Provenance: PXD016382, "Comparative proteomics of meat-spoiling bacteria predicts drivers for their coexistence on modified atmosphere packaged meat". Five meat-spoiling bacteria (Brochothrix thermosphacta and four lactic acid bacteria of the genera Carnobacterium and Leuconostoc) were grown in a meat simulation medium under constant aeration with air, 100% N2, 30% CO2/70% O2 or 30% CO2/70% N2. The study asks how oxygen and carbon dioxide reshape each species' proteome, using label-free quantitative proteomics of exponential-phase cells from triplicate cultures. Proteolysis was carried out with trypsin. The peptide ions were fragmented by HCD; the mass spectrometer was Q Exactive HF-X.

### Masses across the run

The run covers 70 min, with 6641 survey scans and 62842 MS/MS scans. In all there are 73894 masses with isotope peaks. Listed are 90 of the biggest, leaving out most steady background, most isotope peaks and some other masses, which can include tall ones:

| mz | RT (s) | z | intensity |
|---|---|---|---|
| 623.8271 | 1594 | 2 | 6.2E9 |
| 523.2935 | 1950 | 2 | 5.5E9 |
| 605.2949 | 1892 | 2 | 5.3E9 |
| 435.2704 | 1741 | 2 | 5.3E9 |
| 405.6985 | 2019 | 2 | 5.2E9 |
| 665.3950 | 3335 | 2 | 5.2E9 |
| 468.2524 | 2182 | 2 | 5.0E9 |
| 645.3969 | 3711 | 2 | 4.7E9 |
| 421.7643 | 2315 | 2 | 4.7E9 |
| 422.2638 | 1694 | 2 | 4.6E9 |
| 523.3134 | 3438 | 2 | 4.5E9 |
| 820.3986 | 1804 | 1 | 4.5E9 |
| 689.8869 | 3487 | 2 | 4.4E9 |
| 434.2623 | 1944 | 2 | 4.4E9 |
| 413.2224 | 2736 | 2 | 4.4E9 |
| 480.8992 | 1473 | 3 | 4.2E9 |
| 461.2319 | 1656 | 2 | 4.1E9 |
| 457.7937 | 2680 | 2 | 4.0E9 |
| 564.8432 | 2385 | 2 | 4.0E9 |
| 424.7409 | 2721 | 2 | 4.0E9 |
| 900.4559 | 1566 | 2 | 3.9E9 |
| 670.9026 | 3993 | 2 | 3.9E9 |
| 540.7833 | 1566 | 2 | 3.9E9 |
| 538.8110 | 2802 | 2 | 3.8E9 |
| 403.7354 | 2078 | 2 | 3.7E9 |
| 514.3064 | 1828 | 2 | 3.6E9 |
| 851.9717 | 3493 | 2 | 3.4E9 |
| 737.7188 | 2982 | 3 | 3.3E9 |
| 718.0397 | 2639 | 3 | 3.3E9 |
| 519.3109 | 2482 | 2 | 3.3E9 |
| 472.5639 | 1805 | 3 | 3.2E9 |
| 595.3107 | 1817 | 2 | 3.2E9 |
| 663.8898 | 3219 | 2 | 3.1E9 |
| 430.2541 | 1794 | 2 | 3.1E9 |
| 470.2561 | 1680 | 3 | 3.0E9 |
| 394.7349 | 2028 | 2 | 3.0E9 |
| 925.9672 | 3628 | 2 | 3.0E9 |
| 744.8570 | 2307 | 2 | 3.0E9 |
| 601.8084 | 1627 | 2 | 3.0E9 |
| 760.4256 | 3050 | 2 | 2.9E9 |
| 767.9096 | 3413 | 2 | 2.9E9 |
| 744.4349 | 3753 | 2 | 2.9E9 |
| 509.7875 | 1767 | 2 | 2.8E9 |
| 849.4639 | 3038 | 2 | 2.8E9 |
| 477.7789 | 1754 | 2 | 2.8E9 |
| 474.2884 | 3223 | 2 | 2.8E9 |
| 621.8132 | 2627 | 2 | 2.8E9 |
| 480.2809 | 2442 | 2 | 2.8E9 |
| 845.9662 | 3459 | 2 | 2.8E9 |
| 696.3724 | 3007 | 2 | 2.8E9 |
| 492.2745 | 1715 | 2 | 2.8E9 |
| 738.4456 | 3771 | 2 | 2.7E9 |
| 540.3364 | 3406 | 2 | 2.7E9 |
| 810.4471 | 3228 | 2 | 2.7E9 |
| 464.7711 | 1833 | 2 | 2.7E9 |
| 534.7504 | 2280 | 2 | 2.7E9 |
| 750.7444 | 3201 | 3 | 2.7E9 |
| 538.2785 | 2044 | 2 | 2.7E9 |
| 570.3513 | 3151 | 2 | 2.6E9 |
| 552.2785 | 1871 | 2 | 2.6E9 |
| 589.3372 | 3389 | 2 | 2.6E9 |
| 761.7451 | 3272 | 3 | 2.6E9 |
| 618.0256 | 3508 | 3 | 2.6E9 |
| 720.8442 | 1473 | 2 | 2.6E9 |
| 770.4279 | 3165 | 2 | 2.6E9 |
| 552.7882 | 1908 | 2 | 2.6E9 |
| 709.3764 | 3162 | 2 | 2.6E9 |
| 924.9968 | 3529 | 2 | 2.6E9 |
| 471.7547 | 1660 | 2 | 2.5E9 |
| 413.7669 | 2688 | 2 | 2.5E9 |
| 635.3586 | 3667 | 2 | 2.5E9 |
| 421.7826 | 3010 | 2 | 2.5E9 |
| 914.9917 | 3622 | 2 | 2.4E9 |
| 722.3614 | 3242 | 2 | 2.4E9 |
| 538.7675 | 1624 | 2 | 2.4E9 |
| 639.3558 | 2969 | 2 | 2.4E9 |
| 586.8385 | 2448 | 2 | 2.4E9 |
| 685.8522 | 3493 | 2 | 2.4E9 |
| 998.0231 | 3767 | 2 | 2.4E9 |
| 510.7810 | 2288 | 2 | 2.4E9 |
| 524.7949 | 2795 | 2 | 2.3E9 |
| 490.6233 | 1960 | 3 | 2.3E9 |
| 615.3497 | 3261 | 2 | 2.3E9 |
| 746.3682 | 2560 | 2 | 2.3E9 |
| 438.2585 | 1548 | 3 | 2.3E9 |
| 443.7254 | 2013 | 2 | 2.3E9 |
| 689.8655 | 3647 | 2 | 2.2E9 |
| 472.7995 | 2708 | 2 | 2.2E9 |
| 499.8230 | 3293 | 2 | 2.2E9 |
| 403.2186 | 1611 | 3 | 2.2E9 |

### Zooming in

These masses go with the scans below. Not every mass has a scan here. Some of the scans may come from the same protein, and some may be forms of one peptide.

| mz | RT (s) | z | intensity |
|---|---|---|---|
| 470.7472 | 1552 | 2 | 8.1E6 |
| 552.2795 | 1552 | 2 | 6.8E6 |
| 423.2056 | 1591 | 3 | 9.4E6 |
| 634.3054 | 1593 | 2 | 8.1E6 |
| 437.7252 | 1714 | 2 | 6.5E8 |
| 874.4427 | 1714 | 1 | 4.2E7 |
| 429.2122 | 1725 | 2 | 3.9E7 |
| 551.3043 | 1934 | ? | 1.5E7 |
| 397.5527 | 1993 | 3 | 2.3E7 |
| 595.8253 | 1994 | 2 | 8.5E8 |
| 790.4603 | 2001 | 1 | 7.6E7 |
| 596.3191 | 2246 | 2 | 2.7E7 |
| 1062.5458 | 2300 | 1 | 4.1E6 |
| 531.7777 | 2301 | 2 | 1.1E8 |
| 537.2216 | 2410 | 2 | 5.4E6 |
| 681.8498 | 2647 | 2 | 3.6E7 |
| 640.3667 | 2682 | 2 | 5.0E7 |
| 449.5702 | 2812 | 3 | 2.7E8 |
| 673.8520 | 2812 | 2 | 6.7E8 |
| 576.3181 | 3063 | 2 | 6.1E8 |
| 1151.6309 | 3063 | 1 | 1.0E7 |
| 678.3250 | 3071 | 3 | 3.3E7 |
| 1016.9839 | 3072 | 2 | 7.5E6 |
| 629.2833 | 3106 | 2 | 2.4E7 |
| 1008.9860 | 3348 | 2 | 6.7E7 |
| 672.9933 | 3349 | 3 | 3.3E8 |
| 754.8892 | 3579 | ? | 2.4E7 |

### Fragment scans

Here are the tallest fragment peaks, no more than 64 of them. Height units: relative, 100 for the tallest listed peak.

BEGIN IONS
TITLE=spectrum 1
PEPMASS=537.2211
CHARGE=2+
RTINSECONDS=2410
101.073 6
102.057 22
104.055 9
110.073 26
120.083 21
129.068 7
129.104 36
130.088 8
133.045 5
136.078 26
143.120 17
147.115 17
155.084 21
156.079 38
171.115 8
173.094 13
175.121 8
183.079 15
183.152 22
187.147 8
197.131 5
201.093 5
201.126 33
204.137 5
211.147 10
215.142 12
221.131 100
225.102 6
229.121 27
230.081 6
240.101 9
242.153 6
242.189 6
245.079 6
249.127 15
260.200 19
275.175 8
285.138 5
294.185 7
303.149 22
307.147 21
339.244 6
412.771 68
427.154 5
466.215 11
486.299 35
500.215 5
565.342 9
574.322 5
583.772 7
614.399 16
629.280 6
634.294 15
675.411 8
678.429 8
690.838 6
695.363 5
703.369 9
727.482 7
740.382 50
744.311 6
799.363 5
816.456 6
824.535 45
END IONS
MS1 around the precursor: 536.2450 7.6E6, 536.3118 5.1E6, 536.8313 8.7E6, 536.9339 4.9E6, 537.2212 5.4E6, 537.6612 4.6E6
Plausible peptides:
  EAEDYYFH (strong, 90%)
Protein: Helix-turn-helix transcriptional regulator (RAK27_03760, A0AAW9JW89)
Interpreted peaks: 102.06 a1; 110.07 imm(H); 120.08 imm(F); 136.08 imm(Y); 156.08 y1; 173.09 a2; 183.08 b2-H2O; 201.09 b2; 285.14 y2-H2O; 303.15 y2; 427.15 b4-H2O; 466.22 y3; 629.28 y4; 744.31 y5

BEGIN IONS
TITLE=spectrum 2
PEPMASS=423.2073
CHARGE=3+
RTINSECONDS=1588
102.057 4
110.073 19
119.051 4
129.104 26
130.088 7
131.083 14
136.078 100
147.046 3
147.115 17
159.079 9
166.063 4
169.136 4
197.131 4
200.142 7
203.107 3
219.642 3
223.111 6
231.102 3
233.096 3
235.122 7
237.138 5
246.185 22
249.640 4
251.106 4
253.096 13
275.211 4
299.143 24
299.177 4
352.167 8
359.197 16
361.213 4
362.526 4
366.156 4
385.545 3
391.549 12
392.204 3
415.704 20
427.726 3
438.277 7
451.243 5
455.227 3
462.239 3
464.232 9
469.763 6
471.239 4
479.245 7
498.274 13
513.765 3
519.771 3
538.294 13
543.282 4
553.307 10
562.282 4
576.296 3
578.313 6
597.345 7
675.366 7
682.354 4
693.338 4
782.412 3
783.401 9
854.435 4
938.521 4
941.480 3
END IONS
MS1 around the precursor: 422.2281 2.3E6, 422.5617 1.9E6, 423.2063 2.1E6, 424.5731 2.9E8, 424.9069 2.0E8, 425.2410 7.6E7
Plausible peptides:
  YYSATEN[Deamidated]YKK (very strong, 99%)
Protein: Helix-turn-helix transcriptional regulator (RAK27_03760, A0AAW9JW89)
Interpreted peaks: 102.06 imm(E); 129.10 y1-H2O; 130.09 y1-NH3; 136.08 imm(Y); 147.12 y1; 219.64 y3 2+; 275.21 y2; 299.14 a2; 392.20 y6 2+; 427.73 y7 2+; 438.28 y3; 471.24 y8 2+; 553.31 y4; 682.35 y5; 783.40 y6; 854.44 y7

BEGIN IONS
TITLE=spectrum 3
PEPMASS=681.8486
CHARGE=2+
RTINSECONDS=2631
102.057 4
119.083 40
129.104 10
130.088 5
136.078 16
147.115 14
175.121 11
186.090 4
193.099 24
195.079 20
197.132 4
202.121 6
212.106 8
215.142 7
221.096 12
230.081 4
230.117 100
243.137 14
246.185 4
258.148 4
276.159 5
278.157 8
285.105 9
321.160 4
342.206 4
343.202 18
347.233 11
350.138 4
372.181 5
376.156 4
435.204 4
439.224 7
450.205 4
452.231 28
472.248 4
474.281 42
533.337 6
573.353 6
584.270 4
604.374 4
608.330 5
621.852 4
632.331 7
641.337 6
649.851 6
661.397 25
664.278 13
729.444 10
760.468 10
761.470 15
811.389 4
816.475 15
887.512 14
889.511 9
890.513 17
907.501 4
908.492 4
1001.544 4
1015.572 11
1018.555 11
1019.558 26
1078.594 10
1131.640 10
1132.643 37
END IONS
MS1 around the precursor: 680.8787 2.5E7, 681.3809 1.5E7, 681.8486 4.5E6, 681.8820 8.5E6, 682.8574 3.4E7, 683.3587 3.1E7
Plausible peptides:
  M[Oxidation]HGLENLLYEK (strong, 90%)
Protein: Helix-turn-helix transcriptional regulator (RAK27_03760, A0AAW9JW89)
Interpreted peaks: 102.06 imm(E); 129.10 y1-H2O; 130.09 y1-NH3; 136.08 imm(Y); 147.12 y1; 258.15 y2-H2O; 276.16 y2; 285.11 b2; 439.22 y3; 608.33 y10 2+; 649.85 prec-CH4SO 2+; 811.39 b7; 908.49 y7; 1078.59 y9

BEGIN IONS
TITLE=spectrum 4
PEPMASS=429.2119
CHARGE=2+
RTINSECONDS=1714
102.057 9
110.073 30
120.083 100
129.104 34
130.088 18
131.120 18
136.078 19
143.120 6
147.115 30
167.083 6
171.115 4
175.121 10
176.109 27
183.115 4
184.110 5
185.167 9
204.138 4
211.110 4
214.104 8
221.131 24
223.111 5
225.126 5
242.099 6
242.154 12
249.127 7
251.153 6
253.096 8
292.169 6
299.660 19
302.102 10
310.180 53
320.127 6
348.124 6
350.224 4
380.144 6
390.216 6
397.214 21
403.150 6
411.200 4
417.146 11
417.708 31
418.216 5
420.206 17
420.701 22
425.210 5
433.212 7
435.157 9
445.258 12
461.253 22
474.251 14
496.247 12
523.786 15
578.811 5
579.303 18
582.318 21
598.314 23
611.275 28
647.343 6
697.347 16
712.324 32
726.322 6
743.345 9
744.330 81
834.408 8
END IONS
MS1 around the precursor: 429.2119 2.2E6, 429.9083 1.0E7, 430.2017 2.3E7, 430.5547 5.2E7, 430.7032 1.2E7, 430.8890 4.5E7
Plausible peptides:
  IN[Ammonia-loss]SYSYK (moderate, 75%)
Protein: Helix-turn-helix transcriptional regulator (RAK27_03760, A0AAW9JW89), if the peptide is right
Interpreted peaks: 129.10 y1-H2O; 130.09 y1-NH3; 136.08 imm(Y); 147.12 y1; 183.12 a2; 211.11 b2; 292.17 y2-H2O; 310.18 y2; 348.12 internal-N[Ammonia-loss]SY; 397.21 y3; 420.21 prec-H2O 2+; 420.70 prec-NH3 2+; 435.16 internal-N[Ammonia-loss]SYS; 726.32 y6-H2O; 744.33 y6

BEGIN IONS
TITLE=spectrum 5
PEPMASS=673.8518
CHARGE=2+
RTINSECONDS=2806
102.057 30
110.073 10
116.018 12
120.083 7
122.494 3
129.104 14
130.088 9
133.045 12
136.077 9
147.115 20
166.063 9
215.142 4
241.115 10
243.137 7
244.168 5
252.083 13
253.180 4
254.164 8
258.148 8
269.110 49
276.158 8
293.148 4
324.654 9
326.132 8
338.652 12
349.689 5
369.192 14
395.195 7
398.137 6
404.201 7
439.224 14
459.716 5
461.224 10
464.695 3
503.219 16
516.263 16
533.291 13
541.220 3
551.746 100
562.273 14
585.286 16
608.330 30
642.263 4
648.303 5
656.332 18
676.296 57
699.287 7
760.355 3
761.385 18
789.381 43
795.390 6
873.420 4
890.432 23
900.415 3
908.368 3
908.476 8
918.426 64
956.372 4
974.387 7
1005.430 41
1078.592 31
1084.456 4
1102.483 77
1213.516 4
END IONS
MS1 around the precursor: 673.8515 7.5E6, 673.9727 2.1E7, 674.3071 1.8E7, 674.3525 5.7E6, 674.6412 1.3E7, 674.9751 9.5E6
Against scan 3, this peptide measures about 15.99 Da lighter. The peaks in common include scan 3's y1, y2, y3, y9 and y10 2+. Moved by the same mass: that scan's b2 to 269.11, b7 to 795.39.
Plausible peptides:
  MHGLENLLYEK (very strong, 99%)
Protein: Helix-turn-helix transcriptional regulator (RAK27_03760, A0AAW9JW89)
Interpreted peaks: 102.06 imm(E); 110.07 imm(H); 129.10 y1-H2O; 130.09 y1-NH3; 136.08 imm(Y); 147.12 y1; 241.12 a2; 258.15 y2-H2O; 269.11 b2; 276.16 y2; 326.13 b3; 439.22 y3; 608.33 y10 2+; 795.39 b7; 908.48 b8; 1078.59 y9

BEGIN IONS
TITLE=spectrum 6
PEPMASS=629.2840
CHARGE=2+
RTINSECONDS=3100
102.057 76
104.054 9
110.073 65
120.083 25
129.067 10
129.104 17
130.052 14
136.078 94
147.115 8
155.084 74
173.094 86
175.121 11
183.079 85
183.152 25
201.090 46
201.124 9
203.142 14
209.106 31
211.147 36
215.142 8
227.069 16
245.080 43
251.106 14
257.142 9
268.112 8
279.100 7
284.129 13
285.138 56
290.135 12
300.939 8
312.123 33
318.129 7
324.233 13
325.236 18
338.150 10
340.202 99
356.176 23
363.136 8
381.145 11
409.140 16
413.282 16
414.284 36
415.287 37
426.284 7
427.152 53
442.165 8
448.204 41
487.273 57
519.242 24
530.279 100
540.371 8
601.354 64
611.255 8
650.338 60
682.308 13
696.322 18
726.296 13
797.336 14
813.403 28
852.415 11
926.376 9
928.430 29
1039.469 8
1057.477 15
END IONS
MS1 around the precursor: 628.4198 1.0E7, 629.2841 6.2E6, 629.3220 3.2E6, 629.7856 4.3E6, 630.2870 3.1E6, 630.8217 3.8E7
Relative to scan 1, the neutral mass is about 184.13 Da heavier. Shared peaks include that scan's b2. Moved by the same mass: scan 1's y1 to 340.20 (y3 here), y2 to 487.27 (y4 here), y3 to 650.34 (y5 here), y4 to 813.40 (y6 here), y5 to 928.43 (y7 here).
Plausible peptides:
  EAEDYYFHAL (very strong, 99%)
Protein: Helix-turn-helix transcriptional regulator (RAK27_03760, A0AAW9JW89)
Interpreted peaks: 102.06 a1; 110.07 imm(H); 120.08 imm(F); 136.08 imm(Y); 173.09 a2; 183.08 b2-H2O; 201.09 b2; 203.14 y2; 209.11 internal-HA; 227.07 internal-ED-H2O; 245.08 internal-ED; 251.11 internal-DY-CO; 257.14 internal-FH-CO; 279.10 internal-DY; 285.14 internal-FH; 312.12 b3-H2O; 340.20 y3; 356.18 internal-FHA; 427.15 b4-H2O; 442.17 internal-DYY; 448.20 internal-YFH; 487.27 y4; 519.24 internal-YFHA; 650.34 y5; 813.40 y6; 928.43 y7; 1039.47 y8-H2O; 1057.48 y8

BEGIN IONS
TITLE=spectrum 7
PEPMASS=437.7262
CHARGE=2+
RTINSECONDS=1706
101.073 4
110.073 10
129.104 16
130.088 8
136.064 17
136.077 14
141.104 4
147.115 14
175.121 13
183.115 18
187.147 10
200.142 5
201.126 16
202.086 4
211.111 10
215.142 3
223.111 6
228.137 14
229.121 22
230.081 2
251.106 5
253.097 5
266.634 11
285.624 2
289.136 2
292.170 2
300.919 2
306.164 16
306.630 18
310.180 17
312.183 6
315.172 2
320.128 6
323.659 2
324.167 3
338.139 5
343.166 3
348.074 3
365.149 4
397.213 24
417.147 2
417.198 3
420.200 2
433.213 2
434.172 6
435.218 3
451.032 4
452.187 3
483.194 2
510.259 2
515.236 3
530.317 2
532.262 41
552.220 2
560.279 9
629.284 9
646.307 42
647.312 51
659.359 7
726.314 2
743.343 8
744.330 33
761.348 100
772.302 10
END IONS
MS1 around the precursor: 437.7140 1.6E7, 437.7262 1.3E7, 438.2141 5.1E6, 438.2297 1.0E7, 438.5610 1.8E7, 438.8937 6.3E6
Plausible peptides:
  INSYSYK (very strong, 99%)
Protein: Helix-turn-helix transcriptional regulator (RAK27_03760, A0AAW9JW89)
Interpreted peaks: 129.10 y1-H2O; 130.09 y1-NH3; 136.08 imm(Y); 147.12 y1; 200.14 a2; 202.09 internal-NS; 211.11 b2-NH3; 223.11 internal-SY-CO; 228.14 b2; 251.11 internal-SY; 292.17 y2-H2O; 310.18 y2; 315.17 b3; 320.13 internal-SYS-H2O; 338.14 internal-SYS; 365.15 internal-NSY; 397.21 y3; 452.19 internal-NSYS; 560.28 y4; 647.31 y5; 743.34 y6-H2O; 744.33 y6-NH3

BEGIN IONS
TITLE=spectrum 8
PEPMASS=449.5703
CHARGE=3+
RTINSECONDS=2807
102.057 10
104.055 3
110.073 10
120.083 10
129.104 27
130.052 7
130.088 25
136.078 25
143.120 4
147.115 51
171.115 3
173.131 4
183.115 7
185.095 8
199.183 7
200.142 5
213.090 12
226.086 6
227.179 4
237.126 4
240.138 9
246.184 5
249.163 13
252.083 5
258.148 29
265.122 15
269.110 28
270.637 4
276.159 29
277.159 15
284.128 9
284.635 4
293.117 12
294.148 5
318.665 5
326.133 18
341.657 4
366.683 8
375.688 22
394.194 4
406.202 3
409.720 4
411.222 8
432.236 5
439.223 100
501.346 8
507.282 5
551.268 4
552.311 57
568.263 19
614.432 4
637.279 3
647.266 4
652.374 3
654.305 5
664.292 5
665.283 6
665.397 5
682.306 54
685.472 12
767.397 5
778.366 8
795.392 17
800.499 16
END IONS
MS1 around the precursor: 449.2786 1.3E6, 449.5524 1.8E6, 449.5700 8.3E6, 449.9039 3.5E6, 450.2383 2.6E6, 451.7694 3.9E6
Same neutral mass as scan 5, in a different charge state and at about the same time. Recurring here: that scan's b2, b3, b7, y1, y2 and y3.
Plausible peptides:
  MHGLENLLYEK (very strong, 99%)
Protein: Helix-turn-helix transcriptional regulator (RAK27_03760, A0AAW9JW89)
Interpreted peaks: 102.06 imm(E); 104.06 imm(M); 110.07 imm(H); 129.10 y1-H2O; 130.09 y1-NH3; 136.08 imm(Y); 143.12 internal-GL-CO; 147.12 y1; 171.12 internal-GL; 199.18 internal-LL-CO; 227.18 internal-LL; 249.16 internal-LY-CO; 258.15 y2-H2O; 265.12 internal-YE-CO; 269.11 b2; 276.16 y2; 277.16 internal-LY; 284.64 b5 2+; 293.12 internal-YE; 326.13 b3; 341.66 b6 2+; 406.20 internal-LYE; 439.22 y3; 552.31 y4; 568.26 b5; 664.29 b6-H2O; 665.28 b6-NH3; 665.40 y5; 682.31 b6; 767.40 a7; 778.37 b7-NH3; 795.39 b7

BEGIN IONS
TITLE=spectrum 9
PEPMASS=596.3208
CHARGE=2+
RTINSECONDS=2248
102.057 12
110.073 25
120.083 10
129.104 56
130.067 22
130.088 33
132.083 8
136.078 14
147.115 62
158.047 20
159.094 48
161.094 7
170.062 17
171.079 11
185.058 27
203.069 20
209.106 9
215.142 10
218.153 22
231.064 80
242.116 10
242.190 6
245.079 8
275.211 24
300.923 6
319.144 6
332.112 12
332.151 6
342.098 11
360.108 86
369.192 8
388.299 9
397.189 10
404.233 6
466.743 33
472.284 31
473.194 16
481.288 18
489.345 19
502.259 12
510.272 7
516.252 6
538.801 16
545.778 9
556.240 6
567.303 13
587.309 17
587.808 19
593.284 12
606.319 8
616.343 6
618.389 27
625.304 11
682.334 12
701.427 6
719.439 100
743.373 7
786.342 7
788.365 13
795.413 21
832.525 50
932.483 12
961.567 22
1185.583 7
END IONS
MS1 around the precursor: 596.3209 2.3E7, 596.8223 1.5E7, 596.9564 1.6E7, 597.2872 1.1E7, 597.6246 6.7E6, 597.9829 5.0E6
Plausible peptides:
  N[Deamidated]DELTETLKK (very strong, 99%)
Protein: Helix-turn-helix transcriptional regulator (RAK27_03760, A0AAW9JW89)
Interpreted peaks: 102.06 imm(E); 129.10 y1-H2O; 130.09 y1-NH3; 147.12 y1; 203.07 a2; 215.14 internal-LT; 231.06 b2; 242.19 internal-LK; 245.08 internal-DE; 275.21 y2; 332.11 a3; 332.15 internal-TET; 342.10 b3-H2O; 360.11 b3; 388.30 y3; 472.28 y8-H2O 2+; 473.19 b4; 481.29 y8 2+; 489.35 y4; 538.80 y9 2+; 587.31 prec-H2O 2+; 587.81 prec-NH3 2+; 618.39 y5; 701.43 y6-H2O; 719.44 y6; 832.53 y7; 961.57 y8

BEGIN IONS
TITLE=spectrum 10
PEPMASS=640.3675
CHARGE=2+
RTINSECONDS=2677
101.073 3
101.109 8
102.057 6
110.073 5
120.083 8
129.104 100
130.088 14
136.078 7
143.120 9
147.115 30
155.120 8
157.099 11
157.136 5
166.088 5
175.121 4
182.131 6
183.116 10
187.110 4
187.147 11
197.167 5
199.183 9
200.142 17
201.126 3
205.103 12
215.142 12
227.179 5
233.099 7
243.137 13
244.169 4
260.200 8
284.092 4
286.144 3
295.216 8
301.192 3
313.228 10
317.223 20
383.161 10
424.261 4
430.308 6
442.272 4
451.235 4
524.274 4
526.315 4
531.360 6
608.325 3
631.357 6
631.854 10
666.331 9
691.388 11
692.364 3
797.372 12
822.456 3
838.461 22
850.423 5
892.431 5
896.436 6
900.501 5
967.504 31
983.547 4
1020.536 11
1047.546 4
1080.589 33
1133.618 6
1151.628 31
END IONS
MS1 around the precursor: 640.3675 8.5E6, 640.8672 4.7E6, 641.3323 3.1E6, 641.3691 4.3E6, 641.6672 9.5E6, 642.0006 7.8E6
Plausible peptides:
  KAIEFC[Carbamidomethyl]TIGIK (very strong, 99%)
Protein: Helix-turn-helix transcriptional regulator (RAK27_03760, A0AAW9JW89)
Interpreted peaks: 101.11 a1; 102.06 imm(E); 120.08 imm(F); 129.10 y1-H2O; 130.09 y1-NH3; 147.12 y1; 182.13 b2-H2O; 183.12 b2-NH3; 187.15 internal-TI-CO; 200.14 b2; 215.14 internal-TI; 243.14 internal-IE; 260.20 y2; 295.22 b3-H2O; 313.23 b3; 317.22 y3; 424.26 b4-H2O; 430.31 y4; 442.27 b4; 531.36 y5; 631.36 prec-H2O 2+; 631.85 prec-NH3 2+; 691.39 y6; 838.46 y7; 850.42 b7; 967.50 y8; 1020.54 b9; 1080.59 y9; 1133.62 b10; 1151.63 y10

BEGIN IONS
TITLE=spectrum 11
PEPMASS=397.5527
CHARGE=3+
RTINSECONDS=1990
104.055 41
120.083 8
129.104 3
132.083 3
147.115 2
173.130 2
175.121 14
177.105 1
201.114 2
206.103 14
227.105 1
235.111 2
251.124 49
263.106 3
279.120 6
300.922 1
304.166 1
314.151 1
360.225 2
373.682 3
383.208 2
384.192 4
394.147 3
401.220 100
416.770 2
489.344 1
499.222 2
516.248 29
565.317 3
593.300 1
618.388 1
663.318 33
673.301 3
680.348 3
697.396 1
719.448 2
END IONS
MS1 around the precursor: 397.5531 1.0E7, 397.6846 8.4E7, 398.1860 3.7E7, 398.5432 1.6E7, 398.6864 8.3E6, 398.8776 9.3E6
Relative to scan 9, the neutral mass is about 0.99 Da lighter. The peaks in common include scan 9's y1, y4 and y5.
Plausible peptides:
  NDELTETLKK (strong, 90%)
Protein: Helix-turn-helix transcriptional regulator (RAK27_03760, A0AAW9JW89)
Interpreted peaks: 147.12 y1; 360.23 y6 2+; 489.34 y4; 618.39 y5

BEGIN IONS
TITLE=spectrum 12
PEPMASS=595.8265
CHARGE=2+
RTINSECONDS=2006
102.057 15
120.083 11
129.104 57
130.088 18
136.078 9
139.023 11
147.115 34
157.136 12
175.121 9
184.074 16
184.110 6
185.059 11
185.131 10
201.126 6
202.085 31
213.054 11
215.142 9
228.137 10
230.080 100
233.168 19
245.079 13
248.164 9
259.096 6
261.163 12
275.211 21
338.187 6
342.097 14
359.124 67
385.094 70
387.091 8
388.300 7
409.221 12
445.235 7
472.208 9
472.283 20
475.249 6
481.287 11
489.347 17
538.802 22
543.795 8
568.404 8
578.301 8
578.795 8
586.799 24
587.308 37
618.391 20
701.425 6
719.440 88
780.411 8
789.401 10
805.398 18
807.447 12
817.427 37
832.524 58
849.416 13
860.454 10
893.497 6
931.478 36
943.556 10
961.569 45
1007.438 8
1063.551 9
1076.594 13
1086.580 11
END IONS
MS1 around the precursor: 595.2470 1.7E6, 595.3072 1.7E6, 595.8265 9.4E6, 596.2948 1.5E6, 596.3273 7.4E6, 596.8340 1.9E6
The same neutral mass as scan 11, at another charge and at about the same time. Shared peaks include that scan's y1, y4 and y5.
Plausible peptides:
  NDELTETLKK (very strong, 99%)
Protein: Helix-turn-helix transcriptional regulator (RAK27_03760, A0AAW9JW89)
Interpreted peaks: 102.06 imm(E); 129.10 y1-H2O; 130.09 y1-NH3; 147.12 y1; 202.09 a2; 213.05 b2-NH3; 215.14 internal-LT; 230.08 b2; 245.08 internal-DE; 275.21 y2; 342.10 b3-NH3; 359.12 b3; 388.30 y3; 445.24 internal-LTET; 472.21 b4; 472.28 y8-H2O 2+; 481.29 y8 2+; 489.35 y4; 538.80 y9 2+; 587.31 prec-NH3 2+; 618.39 y5; 701.43 y6-H2O; 719.44 y6; 832.52 y7; 943.56 y8-H2O; 961.57 y8; 1076.59 y9

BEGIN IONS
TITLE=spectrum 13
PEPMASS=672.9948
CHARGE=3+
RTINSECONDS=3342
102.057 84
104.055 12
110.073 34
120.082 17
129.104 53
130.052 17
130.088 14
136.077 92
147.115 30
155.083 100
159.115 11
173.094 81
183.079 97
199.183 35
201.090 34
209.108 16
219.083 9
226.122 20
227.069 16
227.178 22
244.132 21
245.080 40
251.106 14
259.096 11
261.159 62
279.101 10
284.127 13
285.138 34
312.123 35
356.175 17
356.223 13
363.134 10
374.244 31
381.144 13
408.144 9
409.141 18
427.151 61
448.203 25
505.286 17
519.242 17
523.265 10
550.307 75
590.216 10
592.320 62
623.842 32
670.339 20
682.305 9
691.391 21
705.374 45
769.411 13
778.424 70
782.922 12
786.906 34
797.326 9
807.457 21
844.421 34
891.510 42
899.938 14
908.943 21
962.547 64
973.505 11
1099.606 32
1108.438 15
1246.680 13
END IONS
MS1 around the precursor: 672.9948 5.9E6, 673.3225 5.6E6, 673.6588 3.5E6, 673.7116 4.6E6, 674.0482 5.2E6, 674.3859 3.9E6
Compared with scan 6, the neutral mass is about 759.41 Da heavier. Recurring here: scan 6's b2. Moved by the same mass: that scan's y2 to 962.55 (y9 here), y3 to 1099.61 (y10 here), y4 to 1246.68 (y11 here).
Plausible peptides:
  EAEDYYFHALSVSMLNK (very strong, 99%)
Protein: Helix-turn-helix transcriptional regulator (RAK27_03760, A0AAW9JW89)
Interpreted peaks: 102.06 a1; 104.06 imm(M); 110.07 imm(H); 120.08 imm(F); 129.10 y1-H2O; 130.09 y1-NH3; 136.08 imm(Y); 147.12 y1; 173.09 a2; 183.08 b2-H2O; 201.09 b2; 219.08 internal-SM; 227.07 internal-ED-H2O; 244.13 y2-NH3; 245.08 internal-ED; 251.11 internal-DY-CO; 261.16 y2; 279.10 internal-DY; 285.14 internal-FH; 312.12 b3-H2O; 356.18 internal-FHA; 374.24 y3; 408.14 internal-EDY; 427.15 b4-H2O; 448.20 internal-YFH; 505.29 y4; 519.24 internal-YFHA; 550.31 y10 2+; 590.22 b5-H2O; 592.32 y5; 623.84 y11 2+; 691.39 y6; 705.37 y12 2+; 778.42 y7; 786.91 y13 2+; 844.42 y14 2+; 891.51 y8; 899.94 y15-H2O 2+; 908.94 y15 2+; 962.55 y9; 1099.61 y10; 1246.68 y11
Probable second peptide in the scan: EELGFVFGGAYR [z=2] - 259.10 b2; 523.27 y5; 670.34 y6; 769.41 y7; 973.51 y9

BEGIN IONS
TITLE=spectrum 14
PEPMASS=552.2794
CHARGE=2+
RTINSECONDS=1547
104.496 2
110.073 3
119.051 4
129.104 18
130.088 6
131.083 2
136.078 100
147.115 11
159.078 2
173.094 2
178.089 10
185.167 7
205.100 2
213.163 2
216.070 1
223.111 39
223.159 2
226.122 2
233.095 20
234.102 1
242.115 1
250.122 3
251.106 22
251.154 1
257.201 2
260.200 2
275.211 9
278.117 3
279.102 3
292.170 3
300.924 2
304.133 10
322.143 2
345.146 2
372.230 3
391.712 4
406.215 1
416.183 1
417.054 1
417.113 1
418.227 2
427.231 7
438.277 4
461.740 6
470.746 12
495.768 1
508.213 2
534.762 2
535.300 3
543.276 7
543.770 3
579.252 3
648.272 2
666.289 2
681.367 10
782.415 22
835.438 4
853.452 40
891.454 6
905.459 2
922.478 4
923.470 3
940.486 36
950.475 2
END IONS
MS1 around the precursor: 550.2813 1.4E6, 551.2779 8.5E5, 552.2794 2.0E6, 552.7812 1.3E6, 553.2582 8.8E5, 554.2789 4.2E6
Against scan 2, this peptide measures about 164.06 Da lighter. Shared peaks include scan 2's y1, y2 and y3.
Plausible peptides:
  YSATENYKK (very strong, 99%)
Protein: Helix-turn-helix transcriptional regulator (RAK27_03760, A0AAW9JW89)
Interpreted peaks: 129.10 y1-H2O; 130.09 y1-NH3; 131.08 internal-SA-CO; 136.08 imm(Y); 147.12 y1; 159.08 internal-SA; 173.09 internal-AT; 223.11 a2; 233.10 b2-H2O; 250.12 internal-NY-CO; 251.11 b2; 257.20 y2-H2O; 275.21 y2; 278.12 internal-NY; 292.17 internal-YK; 304.13 b3-H2O; 322.14 b3; 345.15 internal-TEN; 391.71 y6 2+; 406.22 internal-NYK; 416.18 internal-ATEN; 418.23 y7-H2O 2+; 427.23 y7 2+; 438.28 y3; 461.74 y8-H2O 2+; 470.75 y8 2+; 508.21 internal-TENY; 535.30 y4-NH3; 543.28 prec-H2O 2+; 543.77 prec-NH3 2+; 648.27 b6-H2O; 681.37 y5; 782.42 y6; 835.44 y7-H2O; 853.45 y7; 922.48 y8-H2O; 940.49 y8

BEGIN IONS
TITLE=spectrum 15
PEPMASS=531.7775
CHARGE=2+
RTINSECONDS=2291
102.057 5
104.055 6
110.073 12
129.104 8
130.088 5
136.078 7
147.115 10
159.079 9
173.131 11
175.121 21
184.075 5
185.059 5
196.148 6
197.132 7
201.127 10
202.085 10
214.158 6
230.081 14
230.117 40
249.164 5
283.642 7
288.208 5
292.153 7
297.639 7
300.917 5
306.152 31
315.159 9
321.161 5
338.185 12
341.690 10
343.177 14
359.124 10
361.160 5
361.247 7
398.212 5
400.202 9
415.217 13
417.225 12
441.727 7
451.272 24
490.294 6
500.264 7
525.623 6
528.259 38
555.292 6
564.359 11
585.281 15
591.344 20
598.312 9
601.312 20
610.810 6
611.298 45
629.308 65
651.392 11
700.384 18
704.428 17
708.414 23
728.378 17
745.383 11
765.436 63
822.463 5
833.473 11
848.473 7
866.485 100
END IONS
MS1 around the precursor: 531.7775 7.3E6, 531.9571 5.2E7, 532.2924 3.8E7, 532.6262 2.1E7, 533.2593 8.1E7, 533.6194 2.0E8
Compared with scan 11, the neutral mass is about 128.10 Da lighter. The peaks in common include that scan's y1. Shifted by that mass: that scan's y4 to 361.25 (y3 here), y5 to 490.29 (y4 here).
Plausible peptides:
  NDELTETLK (strong, 90%)
Protein: Helix-turn-helix transcriptional regulator (RAK27_03760, A0AAW9JW89)
Interpreted peaks: 102.06 imm(E); 129.10 y1-H2O; 130.09 y1-NH3; 147.12 y1; 202.09 a2; 230.08 b2; 359.12 b3; 361.25 y3; 490.29 y4; 591.34 y5; 704.43 y6; 833.47 y7
Probable second peptide in the scan: RADGQTVTGGSILYR [z=3] - 175.12 y1; 338.19 y2; 343.18 b3; 400.20 b4; 451.27 y3; 528.26 b5; 564.36 y4; 629.31 b6; 651.39 y5; 708.41 y6; 728.38 b7; 765.44 y7; 866.49 y8

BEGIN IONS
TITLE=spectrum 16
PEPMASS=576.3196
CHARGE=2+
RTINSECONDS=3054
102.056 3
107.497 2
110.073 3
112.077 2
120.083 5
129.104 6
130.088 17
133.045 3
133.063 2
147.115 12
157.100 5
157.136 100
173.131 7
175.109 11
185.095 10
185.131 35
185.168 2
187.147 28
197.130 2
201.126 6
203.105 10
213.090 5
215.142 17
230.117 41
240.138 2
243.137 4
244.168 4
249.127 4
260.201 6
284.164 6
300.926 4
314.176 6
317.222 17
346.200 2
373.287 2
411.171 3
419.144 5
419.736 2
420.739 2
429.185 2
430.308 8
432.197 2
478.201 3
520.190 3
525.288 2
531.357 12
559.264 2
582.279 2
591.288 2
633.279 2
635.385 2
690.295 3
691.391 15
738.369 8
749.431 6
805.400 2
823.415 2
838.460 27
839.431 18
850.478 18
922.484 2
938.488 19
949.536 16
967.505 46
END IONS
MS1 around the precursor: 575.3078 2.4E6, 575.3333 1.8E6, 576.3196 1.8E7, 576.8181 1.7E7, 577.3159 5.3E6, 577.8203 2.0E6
Compared with scan 10, this peptide measures about 128.10 Da lighter. Recurring here: that scan's y1, y2, y3, y4, y5, y6, y7 and y8. Moved by the same mass: scan 10's b3 to 185.13 (b2 here), b4 to 314.18 (b3 here).
Plausible peptides:
  AIEFC[Carbamidomethyl]TIGIK (very strong, 99%)
Protein: Helix-turn-helix transcriptional regulator (RAK27_03760, A0AAW9JW89)
Interpreted peaks: 102.06 imm(E); 120.08 imm(F); 129.10 y1-H2O; 130.09 y1-NH3; 133.05 imm(C(cam)); 147.12 y1; 157.14 a2; 185.13 b2; 187.15 internal-TI-CO; 197.13 internal-TI-H2O; 215.14 internal-TI; 243.14 internal-IE; 260.20 y2; 314.18 b3; 317.22 y3; 346.20 y6 2+; 419.74 y7 2+; 430.31 y4; 432.20 internal-C[Carbamidomethyl]TIG; 531.36 y5; 691.39 y6; 838.46 y7; 967.51 y8

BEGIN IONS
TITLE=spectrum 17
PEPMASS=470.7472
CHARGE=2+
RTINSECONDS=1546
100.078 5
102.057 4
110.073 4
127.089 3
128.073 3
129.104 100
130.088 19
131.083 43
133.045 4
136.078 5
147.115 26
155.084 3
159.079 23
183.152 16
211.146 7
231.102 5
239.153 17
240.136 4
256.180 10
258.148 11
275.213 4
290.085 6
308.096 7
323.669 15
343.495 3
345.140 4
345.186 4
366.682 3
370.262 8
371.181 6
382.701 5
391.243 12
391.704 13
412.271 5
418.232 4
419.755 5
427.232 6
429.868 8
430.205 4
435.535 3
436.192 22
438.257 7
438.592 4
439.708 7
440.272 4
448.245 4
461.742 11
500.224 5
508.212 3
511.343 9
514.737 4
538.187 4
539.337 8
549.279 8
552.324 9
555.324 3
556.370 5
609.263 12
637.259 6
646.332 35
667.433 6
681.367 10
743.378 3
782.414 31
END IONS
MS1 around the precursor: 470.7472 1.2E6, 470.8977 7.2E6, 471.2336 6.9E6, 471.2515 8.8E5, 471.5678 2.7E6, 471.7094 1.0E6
Compared with scan 14, the neutral mass is about 163.06 Da lighter. The two peak together, so the shorter may have broken off the longer in the ion source. Shared peaks include scan 14's y1, y2, y5, y6 and y7 2+. Moved by the same mass: scan 14's b3 to 159.08 (b2 here).
Plausible peptides:
  SATENYKK (very strong, 99%)
Protein: Helix-turn-helix transcriptional regulator (RAK27_03760, A0AAW9JW89)
Interpreted peaks: 102.06 imm(E); 129.10 y1-H2O; 130.09 y1-NH3; 131.08 a2; 136.08 imm(Y); 147.12 y1; 159.08 b2; 275.21 y2; 382.70 y6-H2O 2+; 427.23 y7 2+; 461.74 prec-H2O 2+; 508.21 internal-TENY; 552.32 y4; 681.37 y5; 782.41 y6

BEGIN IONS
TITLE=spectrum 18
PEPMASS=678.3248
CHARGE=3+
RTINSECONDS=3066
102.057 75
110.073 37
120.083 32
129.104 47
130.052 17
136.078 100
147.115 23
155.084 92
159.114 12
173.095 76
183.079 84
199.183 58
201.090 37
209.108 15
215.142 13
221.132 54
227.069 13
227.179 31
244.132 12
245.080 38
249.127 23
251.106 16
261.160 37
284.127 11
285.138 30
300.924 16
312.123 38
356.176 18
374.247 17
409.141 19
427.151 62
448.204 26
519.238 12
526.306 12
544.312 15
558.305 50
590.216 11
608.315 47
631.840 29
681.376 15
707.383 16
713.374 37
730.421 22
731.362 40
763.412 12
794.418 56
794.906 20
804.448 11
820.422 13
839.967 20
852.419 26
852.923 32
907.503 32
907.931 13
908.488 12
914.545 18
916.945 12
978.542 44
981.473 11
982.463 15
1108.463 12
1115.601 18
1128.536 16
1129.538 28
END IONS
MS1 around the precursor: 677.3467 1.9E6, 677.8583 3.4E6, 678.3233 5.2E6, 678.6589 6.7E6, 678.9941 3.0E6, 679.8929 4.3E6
Against scan 13, this peptide measures about 15.99 Da heavier. Recurring here: scan 13's b2, y1, y2 and y3. Moved by the same mass: that scan's y5 to 608.32, y6 to 707.38, y7 to 794.42, y8 to 907.50, y9 to 978.54.
Plausible peptides:
  EAEDYYFHALSVSM[Oxidation]LNK (very strong, 99%)
Protein: Helix-turn-helix transcriptional regulator (RAK27_03760, A0AAW9JW89)
Interpreted peaks: 102.06 a1; 110.07 imm(H); 120.08 imm(F); 129.10 y1-H2O; 136.08 imm(Y); 147.12 y1; 173.10 a2; 183.08 b2-H2O; 201.09 b2; 209.11 internal-HA; 227.07 internal-ED-H2O; 244.13 y2-NH3; 245.08 internal-ED; 261.16 y2; 285.14 internal-FH; 312.12 b3-H2O; 356.18 internal-FHA; 374.25 y3; 427.15 b4-H2O; 448.20 internal-YFH; 519.24 internal-YFHA; 526.31 y10-CH4SO 2+; 558.31 y10 2+; 590.22 b5-H2O; 608.32 y5; 631.84 y11 2+; 681.38 y12-CH4SO 2+; 707.38 y6; 713.37 y12 2+; 730.42 y7-CH4SO; 794.42 y7; 794.91 y13 2+; 820.42 y14-CH4SO 2+; 852.42 y14 2+; 852.92 y14 2+ iso1; 907.50 y8; 907.93 y15-H2O 2+; 914.55 y9-CH4SO; 916.95 y15 2+; 978.54 y9; 1115.60 y10

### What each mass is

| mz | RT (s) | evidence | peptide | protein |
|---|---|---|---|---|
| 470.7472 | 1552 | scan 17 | SATENYKK | Helix-turn-helix transcriptional regulator (A0AAW9JW89) |
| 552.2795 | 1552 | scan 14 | YSATENYKK | Helix-turn-helix transcriptional regulator (A0AAW9JW89) |
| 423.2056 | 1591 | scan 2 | YYSATEN[Deamidated]YKK | Helix-turn-helix transcriptional regulator (A0AAW9JW89) |
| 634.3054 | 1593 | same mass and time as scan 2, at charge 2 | YYSATEN[Deamidated]YKK | Helix-turn-helix transcriptional regulator (A0AAW9JW89) |
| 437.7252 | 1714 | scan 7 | INSYSYK | Helix-turn-helix transcriptional regulator (A0AAW9JW89) |
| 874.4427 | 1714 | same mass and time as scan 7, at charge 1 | INSYSYK | Helix-turn-helix transcriptional regulator (A0AAW9JW89) |
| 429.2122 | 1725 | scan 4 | IN[Ammonia-loss]SYSYK (uncertain) | Helix-turn-helix transcriptional regulator (A0AAW9JW89), if the peptide is right |
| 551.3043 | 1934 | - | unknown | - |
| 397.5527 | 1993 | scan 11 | NDELTETLKK | Helix-turn-helix transcriptional regulator (A0AAW9JW89) |
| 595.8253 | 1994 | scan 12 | NDELTETLKK | Helix-turn-helix transcriptional regulator (A0AAW9JW89) |
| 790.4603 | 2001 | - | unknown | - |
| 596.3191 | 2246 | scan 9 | N[Deamidated]DELTETLKK | Helix-turn-helix transcriptional regulator (A0AAW9JW89) |
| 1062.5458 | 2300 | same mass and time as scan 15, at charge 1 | NDELTETLK | Helix-turn-helix transcriptional regulator (A0AAW9JW89) |
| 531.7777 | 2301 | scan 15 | NDELTETLK | Helix-turn-helix transcriptional regulator (A0AAW9JW89) |
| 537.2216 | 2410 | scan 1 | EAEDYYFH | Helix-turn-helix transcriptional regulator (A0AAW9JW89) |
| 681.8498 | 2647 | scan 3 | M[Oxidation]HGLENLLYEK | Helix-turn-helix transcriptional regulator (A0AAW9JW89) |
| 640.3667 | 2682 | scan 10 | KAIEFC[Carbamidomethyl]TIGIK | Helix-turn-helix transcriptional regulator (A0AAW9JW89) |
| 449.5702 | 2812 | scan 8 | MHGLENLLYEK | Helix-turn-helix transcriptional regulator (A0AAW9JW89) |
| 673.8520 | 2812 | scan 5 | MHGLENLLYEK | Helix-turn-helix transcriptional regulator (A0AAW9JW89) |
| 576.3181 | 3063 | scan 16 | AIEFC[Carbamidomethyl]TIGIK | Helix-turn-helix transcriptional regulator (A0AAW9JW89) |
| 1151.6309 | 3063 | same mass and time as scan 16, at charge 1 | AIEFC[Carbamidomethyl]TIGIK | Helix-turn-helix transcriptional regulator (A0AAW9JW89) |
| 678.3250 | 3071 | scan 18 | EAEDYYFHALSVSM[Oxidation]LNK | Helix-turn-helix transcriptional regulator (A0AAW9JW89) |
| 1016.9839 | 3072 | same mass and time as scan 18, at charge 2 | EAEDYYFHALSVSM[Oxidation]LNK | Helix-turn-helix transcriptional regulator (A0AAW9JW89) |
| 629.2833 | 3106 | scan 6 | EAEDYYFHAL | Helix-turn-helix transcriptional regulator (A0AAW9JW89) |
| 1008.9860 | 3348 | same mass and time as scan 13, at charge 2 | EAEDYYFHALSVSMLNK | Helix-turn-helix transcriptional regulator (A0AAW9JW89) |
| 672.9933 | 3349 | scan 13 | EAEDYYFHALSVSMLNK | Helix-turn-helix transcriptional regulator (A0AAW9JW89) |
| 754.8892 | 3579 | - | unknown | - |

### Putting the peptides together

- Scans 1, 2, 3, 5, 6, 7, 8, 9, 10, 11, 12, 13, 14, 15, 16, 17 and 18: 12 peptides of Helix-turn-helix transcriptional regulator (RAK27_03760, A0AAW9JW89). These scans cover residues 208-227, 235-245, 257-283 and 290-296 of its 296 residues. Scan 4 may belong here too.